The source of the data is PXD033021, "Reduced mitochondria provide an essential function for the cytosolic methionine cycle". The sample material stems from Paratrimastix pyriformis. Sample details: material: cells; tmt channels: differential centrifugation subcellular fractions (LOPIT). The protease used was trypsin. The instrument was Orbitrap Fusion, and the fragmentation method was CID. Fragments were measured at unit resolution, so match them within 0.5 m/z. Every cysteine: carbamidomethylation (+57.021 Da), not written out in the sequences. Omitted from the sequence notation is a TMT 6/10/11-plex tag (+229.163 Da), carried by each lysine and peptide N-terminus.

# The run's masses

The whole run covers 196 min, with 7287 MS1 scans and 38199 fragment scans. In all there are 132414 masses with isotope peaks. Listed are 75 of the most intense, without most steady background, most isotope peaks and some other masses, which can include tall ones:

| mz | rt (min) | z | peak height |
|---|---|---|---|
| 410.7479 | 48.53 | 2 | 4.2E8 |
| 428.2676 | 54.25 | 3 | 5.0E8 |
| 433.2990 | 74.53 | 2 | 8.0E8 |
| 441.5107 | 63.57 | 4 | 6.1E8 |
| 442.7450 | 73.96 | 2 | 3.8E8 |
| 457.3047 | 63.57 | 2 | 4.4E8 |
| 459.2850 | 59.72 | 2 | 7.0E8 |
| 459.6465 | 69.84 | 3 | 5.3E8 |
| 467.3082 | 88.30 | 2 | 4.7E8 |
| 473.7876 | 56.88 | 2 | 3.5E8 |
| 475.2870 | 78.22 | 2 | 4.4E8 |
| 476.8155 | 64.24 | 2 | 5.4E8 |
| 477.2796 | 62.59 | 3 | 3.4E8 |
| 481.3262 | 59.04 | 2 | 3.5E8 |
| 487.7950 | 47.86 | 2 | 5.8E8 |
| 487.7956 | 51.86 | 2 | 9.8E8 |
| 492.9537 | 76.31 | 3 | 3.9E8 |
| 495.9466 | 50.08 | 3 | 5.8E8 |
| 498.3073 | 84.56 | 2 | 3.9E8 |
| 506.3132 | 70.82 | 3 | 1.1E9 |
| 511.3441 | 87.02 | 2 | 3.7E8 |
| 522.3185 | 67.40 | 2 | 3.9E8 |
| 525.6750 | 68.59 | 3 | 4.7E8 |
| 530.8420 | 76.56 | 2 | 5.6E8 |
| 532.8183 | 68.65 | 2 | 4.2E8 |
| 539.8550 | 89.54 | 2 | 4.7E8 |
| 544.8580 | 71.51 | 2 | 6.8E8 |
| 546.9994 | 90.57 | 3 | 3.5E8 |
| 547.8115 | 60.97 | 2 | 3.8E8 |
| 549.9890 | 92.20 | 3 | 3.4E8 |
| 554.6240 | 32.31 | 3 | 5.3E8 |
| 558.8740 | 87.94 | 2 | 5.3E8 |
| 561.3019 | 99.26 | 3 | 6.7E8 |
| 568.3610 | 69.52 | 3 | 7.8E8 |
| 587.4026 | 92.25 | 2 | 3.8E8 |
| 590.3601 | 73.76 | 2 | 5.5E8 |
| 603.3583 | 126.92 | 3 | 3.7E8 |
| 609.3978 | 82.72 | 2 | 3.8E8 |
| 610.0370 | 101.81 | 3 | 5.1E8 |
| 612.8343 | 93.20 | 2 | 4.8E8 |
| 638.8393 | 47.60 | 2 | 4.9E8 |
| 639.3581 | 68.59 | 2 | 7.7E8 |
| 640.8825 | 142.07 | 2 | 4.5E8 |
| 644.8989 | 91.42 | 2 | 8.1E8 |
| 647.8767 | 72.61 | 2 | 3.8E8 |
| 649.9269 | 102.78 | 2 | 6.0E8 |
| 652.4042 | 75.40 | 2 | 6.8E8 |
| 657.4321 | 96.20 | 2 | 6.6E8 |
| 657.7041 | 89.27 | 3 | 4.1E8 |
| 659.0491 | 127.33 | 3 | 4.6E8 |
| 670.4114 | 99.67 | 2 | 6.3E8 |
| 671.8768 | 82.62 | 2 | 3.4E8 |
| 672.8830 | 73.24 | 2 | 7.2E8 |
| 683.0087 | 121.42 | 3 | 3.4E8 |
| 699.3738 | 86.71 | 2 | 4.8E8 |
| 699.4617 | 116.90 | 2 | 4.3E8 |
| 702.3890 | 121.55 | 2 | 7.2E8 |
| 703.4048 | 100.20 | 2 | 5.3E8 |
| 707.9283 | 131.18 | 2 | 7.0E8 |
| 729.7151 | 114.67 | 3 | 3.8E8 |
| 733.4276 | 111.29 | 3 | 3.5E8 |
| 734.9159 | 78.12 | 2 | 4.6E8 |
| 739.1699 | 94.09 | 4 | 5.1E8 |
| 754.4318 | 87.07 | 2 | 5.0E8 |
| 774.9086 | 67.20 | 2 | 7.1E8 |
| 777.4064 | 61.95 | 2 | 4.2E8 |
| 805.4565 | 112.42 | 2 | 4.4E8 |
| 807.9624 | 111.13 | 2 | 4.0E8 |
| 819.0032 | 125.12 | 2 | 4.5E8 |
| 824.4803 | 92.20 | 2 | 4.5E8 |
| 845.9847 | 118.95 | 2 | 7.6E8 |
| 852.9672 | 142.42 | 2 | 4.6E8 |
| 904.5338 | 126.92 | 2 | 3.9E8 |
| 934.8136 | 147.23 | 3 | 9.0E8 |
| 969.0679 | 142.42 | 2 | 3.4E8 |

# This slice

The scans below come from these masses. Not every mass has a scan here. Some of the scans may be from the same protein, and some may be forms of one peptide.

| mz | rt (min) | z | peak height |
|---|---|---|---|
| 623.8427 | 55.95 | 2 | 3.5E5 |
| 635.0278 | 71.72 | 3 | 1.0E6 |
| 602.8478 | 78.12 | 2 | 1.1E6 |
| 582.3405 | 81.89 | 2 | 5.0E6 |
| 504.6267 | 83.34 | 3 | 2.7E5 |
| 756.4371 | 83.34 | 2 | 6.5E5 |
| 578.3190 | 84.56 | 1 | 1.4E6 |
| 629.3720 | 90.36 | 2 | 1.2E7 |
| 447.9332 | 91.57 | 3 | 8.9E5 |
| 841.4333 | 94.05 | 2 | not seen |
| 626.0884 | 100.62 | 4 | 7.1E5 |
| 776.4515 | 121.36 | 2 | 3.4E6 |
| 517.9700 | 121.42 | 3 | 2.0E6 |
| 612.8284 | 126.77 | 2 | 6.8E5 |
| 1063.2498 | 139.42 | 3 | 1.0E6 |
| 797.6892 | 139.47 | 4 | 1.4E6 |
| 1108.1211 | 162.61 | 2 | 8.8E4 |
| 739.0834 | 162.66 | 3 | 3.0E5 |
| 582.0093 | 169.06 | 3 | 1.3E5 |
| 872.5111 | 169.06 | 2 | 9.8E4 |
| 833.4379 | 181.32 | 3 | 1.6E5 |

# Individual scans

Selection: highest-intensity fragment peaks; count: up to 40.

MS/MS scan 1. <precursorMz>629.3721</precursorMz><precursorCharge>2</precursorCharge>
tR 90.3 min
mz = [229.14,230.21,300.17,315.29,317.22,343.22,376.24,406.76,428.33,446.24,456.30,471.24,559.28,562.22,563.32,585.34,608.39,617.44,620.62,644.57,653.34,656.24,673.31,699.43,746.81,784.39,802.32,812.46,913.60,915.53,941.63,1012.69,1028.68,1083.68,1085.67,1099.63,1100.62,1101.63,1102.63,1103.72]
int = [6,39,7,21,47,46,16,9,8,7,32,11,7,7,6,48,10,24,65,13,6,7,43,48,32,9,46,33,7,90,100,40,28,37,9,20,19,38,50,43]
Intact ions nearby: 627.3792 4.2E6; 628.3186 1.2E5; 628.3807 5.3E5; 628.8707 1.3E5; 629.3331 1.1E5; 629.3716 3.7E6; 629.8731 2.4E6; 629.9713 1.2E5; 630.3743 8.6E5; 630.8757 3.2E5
What each peak is: b6 at 941.63 | y8 at 915.53 | parent-H2O²⁺ at 620.62 | b3 at 585.34 | b4 at 699.43 | y3 at 317.22 | b1 at 343.22 | y7 at 802.32 | y6 at 673.31 | b7 at 1012.69 | b8 at 1083.68 | b5 at 812.46 | b2 at 456.30 | a1 at 315.29 | y7-H2O at 784.39 | a2 at 428.33 | a6 at 913.60 | y6-NH3 at 656.24 | y4 at 446.24 | y5 at 559.28 | y3-NH3 at 300.17 | y2-NH3 at 229.14
Match: LIENLEAAR, 99%
Protein: Eukaryotic peptide chain release factor subunit 1 (PAPYR_376, A0ABQ8UVJ1)

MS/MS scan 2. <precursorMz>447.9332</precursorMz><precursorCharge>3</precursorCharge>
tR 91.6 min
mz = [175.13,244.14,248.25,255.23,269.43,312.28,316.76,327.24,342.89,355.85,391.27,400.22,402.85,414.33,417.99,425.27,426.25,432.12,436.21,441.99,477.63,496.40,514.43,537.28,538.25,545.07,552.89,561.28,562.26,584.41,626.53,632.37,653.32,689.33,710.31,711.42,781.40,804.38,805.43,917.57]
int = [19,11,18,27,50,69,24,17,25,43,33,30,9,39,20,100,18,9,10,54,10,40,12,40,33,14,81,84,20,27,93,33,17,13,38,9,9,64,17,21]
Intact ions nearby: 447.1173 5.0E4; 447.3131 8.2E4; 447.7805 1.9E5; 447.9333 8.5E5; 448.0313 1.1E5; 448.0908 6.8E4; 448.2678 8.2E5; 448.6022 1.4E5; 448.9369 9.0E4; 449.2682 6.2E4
What each peak is: y3 at 425.27 | b3 at 561.28 | y2 at 312.28 | b6 at 804.38 | parent-H2O³⁺ at 441.99 | y6²⁺ at 355.85 | b2 at 414.33 | y6 at 710.31 | b4 at 632.37 | y7²⁺ at 391.27 | b9²⁺ at 584.41 | b4²⁺ at 316.76 | b7 at 917.57 | b3 13C at 562.26 | y1 at 175.13 | y3 13C at 426.25 | b6 13C at 805.43 | y5²⁺ at 327.24 | y5 at 653.32 | b5 at 689.33 | y7 at 781.40 | b6²⁺ at 402.85 | y6 13C at 711.42
Match: ALFAGDLIHR, 99%
Protein: Uncharacterized protein (PAPYR_3847, A0ABQ8UNV4)

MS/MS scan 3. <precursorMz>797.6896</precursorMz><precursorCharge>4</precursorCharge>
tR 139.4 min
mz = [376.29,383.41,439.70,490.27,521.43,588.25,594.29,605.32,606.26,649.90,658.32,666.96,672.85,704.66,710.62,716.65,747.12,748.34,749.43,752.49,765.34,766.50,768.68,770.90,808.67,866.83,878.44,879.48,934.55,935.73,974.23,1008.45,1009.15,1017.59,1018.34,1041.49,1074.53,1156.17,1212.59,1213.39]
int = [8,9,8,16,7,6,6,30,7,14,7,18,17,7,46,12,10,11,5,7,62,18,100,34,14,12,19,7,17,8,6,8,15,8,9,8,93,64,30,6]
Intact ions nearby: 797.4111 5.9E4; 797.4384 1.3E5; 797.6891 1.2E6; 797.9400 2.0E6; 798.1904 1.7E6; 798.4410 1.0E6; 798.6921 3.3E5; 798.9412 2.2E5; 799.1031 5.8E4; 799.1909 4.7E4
What each peak is: b9²⁺ at 768.68 | b15²⁺ at 1074.53 | y4 at 765.34 | y3 at 605.32 | b17²⁺ at 1212.59 | y5 at 878.44 | y4 13C at 766.50 | b6 at 934.55 | y2 at 490.27 | b11²⁺ at 866.83 | y4-NH3 at 748.34 | y4²⁺ at 383.41 | y6 at 1041.49 | b14-H2O²⁺ at 1008.45 | y5²⁺ at 439.70 | y1 at 376.29 | b6 13C at 935.73 | b14²⁺ at 1017.59 | y6²⁺ at 521.43 | y3 13C at 606.26 | b4 at 658.32 | y5 13C at 879.48 | b13²⁺ at 974.23 | y3-NH3 at 588.25 | y4-NH3 13C at 749.43
Match: VTIDFEPFKPVNTSLYLCDNK, 99%
Protein: Eukaryotic peptide chain release factor subunit 1 (PAPYR_376, A0ABQ8UVJ1)

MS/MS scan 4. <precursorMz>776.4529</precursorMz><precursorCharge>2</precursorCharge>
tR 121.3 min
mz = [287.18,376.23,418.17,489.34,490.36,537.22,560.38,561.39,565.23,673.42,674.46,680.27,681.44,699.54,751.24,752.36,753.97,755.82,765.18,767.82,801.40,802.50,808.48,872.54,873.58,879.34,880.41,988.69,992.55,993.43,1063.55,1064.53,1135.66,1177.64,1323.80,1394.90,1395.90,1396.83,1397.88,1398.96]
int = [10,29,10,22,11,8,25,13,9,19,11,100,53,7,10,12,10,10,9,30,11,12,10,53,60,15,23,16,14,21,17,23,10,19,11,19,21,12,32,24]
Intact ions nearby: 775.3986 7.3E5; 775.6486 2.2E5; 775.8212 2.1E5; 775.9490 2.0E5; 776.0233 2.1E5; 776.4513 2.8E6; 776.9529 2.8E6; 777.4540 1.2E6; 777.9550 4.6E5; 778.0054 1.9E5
What each peak is: b4 at 680.27 | b4 13C at 681.44 | y7 at 872.54 | y1 at 376.23 | y3 at 560.38 | y2 at 489.34 | y4 at 673.42 | b9 at 1063.55 | b7 at 879.34 | b8 at 992.55 | y6 at 801.40 | b5 at 751.24 | b6 at 808.48 | b1 at 287.18 | b2 at 418.17 | b3 at 565.23 | a3 at 537.22
Match: GMFDAGALALK, 99%
Protein: Uncharacterized protein (PAPYR_4690, A0ABQ8UJJ0)

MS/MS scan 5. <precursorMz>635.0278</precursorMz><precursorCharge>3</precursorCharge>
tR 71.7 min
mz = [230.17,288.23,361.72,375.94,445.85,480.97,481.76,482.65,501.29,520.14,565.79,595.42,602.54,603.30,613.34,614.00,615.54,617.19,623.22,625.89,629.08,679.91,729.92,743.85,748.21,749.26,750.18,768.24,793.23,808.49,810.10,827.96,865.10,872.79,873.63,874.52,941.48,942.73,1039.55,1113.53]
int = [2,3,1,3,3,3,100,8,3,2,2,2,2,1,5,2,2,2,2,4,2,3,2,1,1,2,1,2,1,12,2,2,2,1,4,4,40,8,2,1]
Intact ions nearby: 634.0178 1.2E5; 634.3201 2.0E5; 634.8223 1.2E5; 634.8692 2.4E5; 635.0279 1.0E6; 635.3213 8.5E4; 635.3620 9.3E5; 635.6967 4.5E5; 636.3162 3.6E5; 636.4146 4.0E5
What each peak is: b4²⁺ at 481.76 | y8 at 941.48 | b10²⁺ at 808.49 | y2 at 288.23 | b2²⁺ at 375.94 | b8²⁺ at 679.91 | b11²⁺ at 865.10
Match: KYPDPAVEQEIR, 99%
Protein: Serine/threonine-protein phosphatase (PAPYR_3750, A0ABQ8UTG4)

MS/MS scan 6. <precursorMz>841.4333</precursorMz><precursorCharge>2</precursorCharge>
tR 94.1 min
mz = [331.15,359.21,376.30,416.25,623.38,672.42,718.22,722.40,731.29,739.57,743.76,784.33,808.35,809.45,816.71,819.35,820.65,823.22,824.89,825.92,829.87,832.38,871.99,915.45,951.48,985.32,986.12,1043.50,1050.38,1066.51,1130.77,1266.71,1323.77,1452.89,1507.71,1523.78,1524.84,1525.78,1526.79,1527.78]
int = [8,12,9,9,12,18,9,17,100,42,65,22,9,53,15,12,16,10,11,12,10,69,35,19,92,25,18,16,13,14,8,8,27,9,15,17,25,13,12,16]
What each peak is: b5 at 731.29 | y8 at 951.48 | parent-H2O²⁺ at 832.38 | y12 at 1323.77 | b7 at 915.45 | b8 at 1043.50 | b12 at 1507.71 | y9 at 1066.51 | b1 at 359.21 | b2 at 416.25 | y11 at 1266.71 | a1 at 331.15
Match: EGSLDLAQSTFER, 99%
Protein: Serine/threonine-protein kinase EDR1 (PAPYR_1364, A0ABQ8UST4)

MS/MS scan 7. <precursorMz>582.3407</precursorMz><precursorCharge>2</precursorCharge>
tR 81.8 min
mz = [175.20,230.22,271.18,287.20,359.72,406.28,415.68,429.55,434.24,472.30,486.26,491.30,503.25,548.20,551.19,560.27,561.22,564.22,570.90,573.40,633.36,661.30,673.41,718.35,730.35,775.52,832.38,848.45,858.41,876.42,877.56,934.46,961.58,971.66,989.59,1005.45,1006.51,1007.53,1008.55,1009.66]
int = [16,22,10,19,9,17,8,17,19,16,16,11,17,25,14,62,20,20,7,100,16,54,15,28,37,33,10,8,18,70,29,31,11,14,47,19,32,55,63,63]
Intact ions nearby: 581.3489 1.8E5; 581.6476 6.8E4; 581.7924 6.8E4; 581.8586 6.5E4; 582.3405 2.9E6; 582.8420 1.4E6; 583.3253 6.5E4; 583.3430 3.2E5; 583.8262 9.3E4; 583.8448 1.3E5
What each peak is: parent-H2O²⁺ at 573.40 | b8 at 876.42 | b5 at 661.30 | b9 at 989.59 | y8 at 730.35 | b7 at 775.52 | b6 at 718.35 | b4 at 548.20 | b1 at 287.20 | b2 at 434.24 | b8-H2O at 858.41 | y5 at 503.25 | a2 at 406.28 | y5-NH3 at 486.26 | y1 at 175.20 | a5 at 633.36 | y7 at 673.41 | b3 at 491.30 | y2-NH3 at 271.18 | a8 at 848.45
Match: GFGGIGGTLR, 99%
Protein: Eukaryotic peptide chain release factor subunit 1 (PAPYR_376, A0ABQ8UVJ1)

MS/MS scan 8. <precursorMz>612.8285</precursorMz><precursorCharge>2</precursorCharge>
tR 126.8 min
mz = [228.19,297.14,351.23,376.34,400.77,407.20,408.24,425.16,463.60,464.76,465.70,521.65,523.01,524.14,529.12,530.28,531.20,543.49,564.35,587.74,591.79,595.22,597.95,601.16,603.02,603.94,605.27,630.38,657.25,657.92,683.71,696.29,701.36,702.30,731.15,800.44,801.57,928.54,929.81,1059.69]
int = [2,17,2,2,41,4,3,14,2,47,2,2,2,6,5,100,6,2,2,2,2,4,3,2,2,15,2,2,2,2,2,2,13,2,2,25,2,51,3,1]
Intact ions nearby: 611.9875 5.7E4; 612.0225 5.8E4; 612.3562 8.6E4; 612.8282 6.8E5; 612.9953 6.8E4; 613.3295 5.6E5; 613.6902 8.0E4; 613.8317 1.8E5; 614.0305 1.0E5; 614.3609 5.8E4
What each peak is: b7 at 928.54 | b6 at 800.44 | y2 at 297.14 | parent-H2O²⁺ at 603.94 | y3 at 425.16 | b5 at 701.36 | y4 at 524.14 | y3-H2O at 407.20 | y5 at 595.22 | b5 13C at 702.30 | b6 13C at 801.57 | y6 at 696.29 | b4 at 630.38
Match: VAETAVQMF, 99%
Protein: Eukaryotic peptide chain release factor subunit 1 (PAPYR_376, A0ABQ8UVJ1)

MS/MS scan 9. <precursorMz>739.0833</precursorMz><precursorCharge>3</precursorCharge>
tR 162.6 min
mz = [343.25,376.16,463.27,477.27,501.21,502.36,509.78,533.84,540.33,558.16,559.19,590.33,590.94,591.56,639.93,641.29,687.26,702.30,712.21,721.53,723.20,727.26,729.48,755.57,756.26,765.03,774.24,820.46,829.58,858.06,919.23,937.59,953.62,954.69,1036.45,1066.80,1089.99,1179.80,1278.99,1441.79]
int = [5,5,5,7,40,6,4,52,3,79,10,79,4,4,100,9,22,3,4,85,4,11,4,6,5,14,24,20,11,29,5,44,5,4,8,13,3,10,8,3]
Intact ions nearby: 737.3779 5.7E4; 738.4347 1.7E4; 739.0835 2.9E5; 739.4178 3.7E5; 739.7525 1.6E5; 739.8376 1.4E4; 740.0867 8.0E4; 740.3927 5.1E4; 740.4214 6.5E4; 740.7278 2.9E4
What each peak is: b10²⁺ at 639.93 | b11²⁺ at 721.53 | y5 at 558.16 | b9²⁺ at 590.33 | b8²⁺ at 533.84 | y4 at 501.21 | b14²⁺ at 858.06 | y7 at 774.24 | y6 at 687.26 | b13-H2O²⁺ at 820.46 | b12²⁺ at 765.03 | b8 at 1066.80 | b13²⁺ at 829.58 | b9 at 1179.80 | y5 13C at 559.19 | y9 at 1036.45 | b10 at 1278.99 | y4 13C at 502.36 | b7 at 953.62 | b1 at 343.25 | y9-H2O²⁺ at 509.78 | b11 at 1441.79 | y5-H2O at 540.33
Match: LFVGPPILLVYSEGPNDR, 99%
Protein: Uncharacterized protein (PAPYR_3847, A0ABQ8UNV4)

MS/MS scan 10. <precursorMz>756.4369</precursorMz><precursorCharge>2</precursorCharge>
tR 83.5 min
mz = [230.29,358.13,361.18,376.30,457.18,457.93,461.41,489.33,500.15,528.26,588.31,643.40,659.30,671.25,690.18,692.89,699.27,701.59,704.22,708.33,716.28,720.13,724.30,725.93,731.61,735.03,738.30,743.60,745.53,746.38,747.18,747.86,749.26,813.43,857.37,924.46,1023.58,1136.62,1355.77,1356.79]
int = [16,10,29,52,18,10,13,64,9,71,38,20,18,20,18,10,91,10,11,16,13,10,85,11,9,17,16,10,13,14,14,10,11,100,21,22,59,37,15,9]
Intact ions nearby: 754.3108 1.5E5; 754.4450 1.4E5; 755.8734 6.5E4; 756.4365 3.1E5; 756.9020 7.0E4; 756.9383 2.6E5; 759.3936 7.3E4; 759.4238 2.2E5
What each peak is: y6 at 813.43 | b4 at 699.27 | b2 at 489.33 | y8 at 1023.58 | y1 at 376.30 | y3 at 588.31 | b9 at 1136.62 | b1 at 361.18 | b7 at 924.46 | y4 at 659.30 | y5 at 716.28
Match: MQPIPGAPDK, 99%
Protein: StAR-related lipid transfer protein (PAPYR_10141, A0ABQ8UAG4)

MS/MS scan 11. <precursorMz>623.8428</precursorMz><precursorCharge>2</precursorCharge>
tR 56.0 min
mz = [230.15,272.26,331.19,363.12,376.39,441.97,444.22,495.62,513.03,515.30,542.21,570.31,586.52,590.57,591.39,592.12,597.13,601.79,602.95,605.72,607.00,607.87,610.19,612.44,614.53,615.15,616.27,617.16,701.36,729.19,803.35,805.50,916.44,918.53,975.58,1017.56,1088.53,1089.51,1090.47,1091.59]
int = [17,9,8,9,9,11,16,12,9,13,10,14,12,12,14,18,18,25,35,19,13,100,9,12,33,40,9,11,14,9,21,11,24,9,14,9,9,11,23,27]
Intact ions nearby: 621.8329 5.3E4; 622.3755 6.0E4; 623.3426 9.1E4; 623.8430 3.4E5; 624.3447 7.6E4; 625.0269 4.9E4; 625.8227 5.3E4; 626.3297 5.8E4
What each peak is: parent-H2O²⁺ at 615.15 | y8 at 916.44 | y7 at 803.35 | b2 at 444.22 | b5 at 701.36 | b7 at 975.58 | b4-H2O at 612.44 | y5 at 617.16 | y2 at 272.26 | b1 at 331.19
Match: TLSVANCPR, 99%
Protein: Uncharacterized protein (PAPYR_5370, A0ABQ8UJ60)

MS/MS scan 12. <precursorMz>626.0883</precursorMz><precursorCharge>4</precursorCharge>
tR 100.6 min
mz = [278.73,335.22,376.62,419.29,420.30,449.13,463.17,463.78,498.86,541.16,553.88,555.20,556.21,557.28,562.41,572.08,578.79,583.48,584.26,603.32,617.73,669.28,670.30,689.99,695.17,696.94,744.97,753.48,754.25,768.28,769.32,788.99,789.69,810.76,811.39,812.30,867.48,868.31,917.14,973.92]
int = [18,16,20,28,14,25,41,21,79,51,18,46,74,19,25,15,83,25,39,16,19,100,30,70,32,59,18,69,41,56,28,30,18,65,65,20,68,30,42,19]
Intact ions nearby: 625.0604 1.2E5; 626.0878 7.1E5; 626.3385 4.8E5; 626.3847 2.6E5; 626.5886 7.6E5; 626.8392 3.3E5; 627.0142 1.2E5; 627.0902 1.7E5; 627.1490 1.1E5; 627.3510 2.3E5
What each peak is: y5 at 669.28 | b7²⁺ at 498.86 | y4 at 556.21 | b11²⁺ at 689.99 | y13²⁺ at 753.48 | b14²⁺ at 867.48 | b13²⁺ at 810.76 | y12²⁺ at 696.94 | y6 at 768.28 | b8²⁺ at 555.20 | b15²⁺ at 917.14 | b6²⁺ at 463.17 | b17³⁺ at 695.17 | y5 13C at 670.30 | y14²⁺ at 788.99 | y6 13C at 769.32 | y3 at 419.29 | y9²⁺ at 562.41 | b16²⁺ at 973.92 | y4 13C at 557.28 | y4²⁺ at 278.73 | b3 at 603.32 | y5²⁺ at 335.22 | y15³⁺ at 572.08
Match: MIEQGHALGPDQNLVIHFPR, 99%
Protein: Serine/threonine-protein kinase EDR1 (PAPYR_1364, A0ABQ8UST4)

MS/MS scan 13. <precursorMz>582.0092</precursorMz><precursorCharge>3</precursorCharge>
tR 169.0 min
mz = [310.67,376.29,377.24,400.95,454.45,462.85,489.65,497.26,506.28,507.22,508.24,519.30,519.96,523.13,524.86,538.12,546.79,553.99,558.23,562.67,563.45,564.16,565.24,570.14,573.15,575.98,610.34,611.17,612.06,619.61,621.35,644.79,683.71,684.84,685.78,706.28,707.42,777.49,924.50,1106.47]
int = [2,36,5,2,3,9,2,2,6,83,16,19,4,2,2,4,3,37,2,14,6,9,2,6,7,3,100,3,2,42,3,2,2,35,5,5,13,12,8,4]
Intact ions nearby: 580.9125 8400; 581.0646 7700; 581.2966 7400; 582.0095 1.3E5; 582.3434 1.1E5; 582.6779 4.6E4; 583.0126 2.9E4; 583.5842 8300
What each peak is: b9-H2O²⁺ at 610.34 | y2 at 507.22 | b9²⁺ at 619.61 | b8-H2O²⁺ at 553.99 | y1 at 376.29 | b10²⁺ at 684.84 | b7²⁺ at 519.30 | y2 13C at 508.24 | b8²⁺ at 562.67 | y4 at 707.42 | b5 at 777.49 | b6²⁺ at 462.85 | b6 at 924.50 | y1 13C at 377.24 | b4 at 706.28 | y7²⁺ at 519.96
Match: EYLAAFLSLMK, 99%
Protein: Serine/threonine-protein kinase EDR1 (PAPYR_1364, A0ABQ8UST4)

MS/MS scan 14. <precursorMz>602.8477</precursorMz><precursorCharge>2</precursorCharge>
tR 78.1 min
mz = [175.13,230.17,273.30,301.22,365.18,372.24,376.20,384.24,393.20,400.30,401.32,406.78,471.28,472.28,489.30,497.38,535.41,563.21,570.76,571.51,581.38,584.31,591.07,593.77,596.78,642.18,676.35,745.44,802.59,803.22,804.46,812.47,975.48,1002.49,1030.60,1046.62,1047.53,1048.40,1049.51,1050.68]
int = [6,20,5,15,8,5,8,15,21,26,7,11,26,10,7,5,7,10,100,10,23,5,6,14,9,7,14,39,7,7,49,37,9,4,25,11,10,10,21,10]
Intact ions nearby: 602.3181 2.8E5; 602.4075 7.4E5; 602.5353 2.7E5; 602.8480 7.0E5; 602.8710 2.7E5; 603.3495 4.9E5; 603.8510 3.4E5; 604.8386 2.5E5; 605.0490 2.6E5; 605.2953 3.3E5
What each peak is: b5 at 804.46 | y7 at 812.47 | b7 at 1030.60 | b1 at 393.20 | y3-NH3 at 384.24 | parent-H2O²⁺ at 593.77 | b4 at 676.35 | y7²⁺ at 406.78 | b3 at 563.21 | a1 at 365.18 | a3 at 535.41 | y1 at 175.13 | a7 at 1002.49
Match: YGLLQPER, 70%
Protein: Serine/threonine-protein phosphatase (PAPYR_3750, A0ABQ8UTG4), if the peptide is right

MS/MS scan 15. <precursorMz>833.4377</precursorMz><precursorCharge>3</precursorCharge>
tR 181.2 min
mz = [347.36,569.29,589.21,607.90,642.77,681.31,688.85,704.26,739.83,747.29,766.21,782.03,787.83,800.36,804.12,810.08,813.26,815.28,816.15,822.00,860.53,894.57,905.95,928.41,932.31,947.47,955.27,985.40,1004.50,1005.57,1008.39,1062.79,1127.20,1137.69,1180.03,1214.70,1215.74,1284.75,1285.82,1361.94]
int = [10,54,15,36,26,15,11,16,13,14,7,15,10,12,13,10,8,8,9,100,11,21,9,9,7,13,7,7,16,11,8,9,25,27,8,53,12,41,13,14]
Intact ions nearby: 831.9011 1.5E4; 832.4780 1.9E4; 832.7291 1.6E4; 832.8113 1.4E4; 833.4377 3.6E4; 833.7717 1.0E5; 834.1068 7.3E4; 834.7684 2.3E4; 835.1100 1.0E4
What each peak is: b7²⁺ at 569.29 | y11 at 1214.70 | b8 at 1284.75 | y11²⁺ at 607.90 | b7 at 1137.69 | b17²⁺ at 1127.20 | b5 at 894.57 | y9 at 1004.50 | y12²⁺ at 681.31 | y5 at 589.21 | b4 at 747.29 | y12 at 1361.94 | b8 13C at 1285.82 | y8 at 947.47 | y11 13C at 1215.74 | y9 13C at 1005.57 | y3 at 347.36 | b13²⁺ at 905.95 | b6 at 1008.39
Match: FQELFNEFPLGCVVELTAR, 99%
Protein: Serine/threonine-protein phosphatase (PAPYR_3750, A0ABQ8UTG4)

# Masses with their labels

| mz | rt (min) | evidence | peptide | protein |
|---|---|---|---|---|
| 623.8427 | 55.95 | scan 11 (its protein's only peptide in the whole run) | TLSVANCPR | Uncharacterized protein (A0ABQ8UJ60) (rests on one peptide) |
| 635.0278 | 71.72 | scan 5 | KYPDPAVEQEIR | Serine/threonine-protein phosphatase (A0ABQ8UTG4) |
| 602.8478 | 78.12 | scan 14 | YGLLQPER (uncertain) | Serine/threonine-protein phosphatase (A0ABQ8UTG4), if the peptide is right |
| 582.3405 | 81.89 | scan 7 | GFGGIGGTLR | Eukaryotic peptide chain release factor subunit 1 (A0ABQ8UVJ1) |
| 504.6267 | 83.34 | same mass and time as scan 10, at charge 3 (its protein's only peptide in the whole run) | MQPIPGAPDK | StAR-related lipid transfer protein (A0ABQ8UAG4) (rests on one peptide) |
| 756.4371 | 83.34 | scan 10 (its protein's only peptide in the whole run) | MQPIPGAPDK | StAR-related lipid transfer protein (A0ABQ8UAG4) (rests on one peptide) |
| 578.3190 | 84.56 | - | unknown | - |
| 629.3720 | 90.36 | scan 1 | LIENLEAAR | Eukaryotic peptide chain release factor subunit 1 (A0ABQ8UVJ1) |
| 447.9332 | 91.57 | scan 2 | ALFAGDLIHR | Uncharacterized protein (A0ABQ8UNV4) |
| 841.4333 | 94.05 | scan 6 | EGSLDLAQSTFER | Serine/threonine-protein kinase EDR1 (A0ABQ8UST4) |
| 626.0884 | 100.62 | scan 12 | MIEQGHALGPDQNLVIHFPR | Serine/threonine-protein kinase EDR1 (A0ABQ8UST4) |
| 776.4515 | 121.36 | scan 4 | GMFDAGALALK | Uncharacterized protein (A0ABQ8UJJ0) |
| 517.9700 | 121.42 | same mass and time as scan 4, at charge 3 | GMFDAGALALK | Uncharacterized protein (A0ABQ8UJJ0) |
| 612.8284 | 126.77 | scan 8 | VAETAVQMF | Eukaryotic peptide chain release factor subunit 1 (A0ABQ8UVJ1) |
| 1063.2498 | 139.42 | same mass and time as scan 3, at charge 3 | VTIDFEPFKPVNTSLYLCDNK | Eukaryotic peptide chain release factor subunit 1 (A0ABQ8UVJ1) |
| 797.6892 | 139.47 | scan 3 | VTIDFEPFKPVNTSLYLCDNK | Eukaryotic peptide chain release factor subunit 1 (A0ABQ8UVJ1) |
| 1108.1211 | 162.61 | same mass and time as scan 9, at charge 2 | LFVGPPILLVYSEGPNDR | Uncharacterized protein (A0ABQ8UNV4) |
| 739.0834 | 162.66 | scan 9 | LFVGPPILLVYSEGPNDR | Uncharacterized protein (A0ABQ8UNV4) |
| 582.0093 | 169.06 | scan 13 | EYLAAFLSLMK | Serine/threonine-protein kinase EDR1 (A0ABQ8UST4) |
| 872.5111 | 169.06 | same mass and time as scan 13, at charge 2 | EYLAAFLSLMK | Serine/threonine-protein kinase EDR1 (A0ABQ8UST4) |
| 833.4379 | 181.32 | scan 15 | FQELFNEFPLGCVVELTAR | Serine/threonine-protein phosphatase (A0ABQ8UTG4) |

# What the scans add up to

- Scans 1, 3, 7 and 8: 4 peptides of Eukaryotic peptide chain release factor subunit 1 (PAPYR_376, A0ABQ8UVJ1). These scans cover residues 44-52, 133-153, 228-236 and 427-436 of its 546 residues.
- Scans 2 and 9: 2 peptides of Uncharacterized protein (PAPYR_3847, A0ABQ8UNV4). These scans cover residues 196-205 and 764-781 of its 1024 residues.
- Scans 5 and 15: 2 peptides of Serine/threonine-protein phosphatase (PAPYR_3750, A0ABQ8UTG4). These scans cover residues 1233-1244 and 1281-1299 of its 1645 residues. Scan 14 may belong here too.
- Scans 6, 12 and 13: 3 peptides of Serine/threonine-protein kinase EDR1 (PAPYR_1364, A0ABQ8UST4). These scans cover residues 141-160, 170-180 and 1124-1136 of its 3339 residues.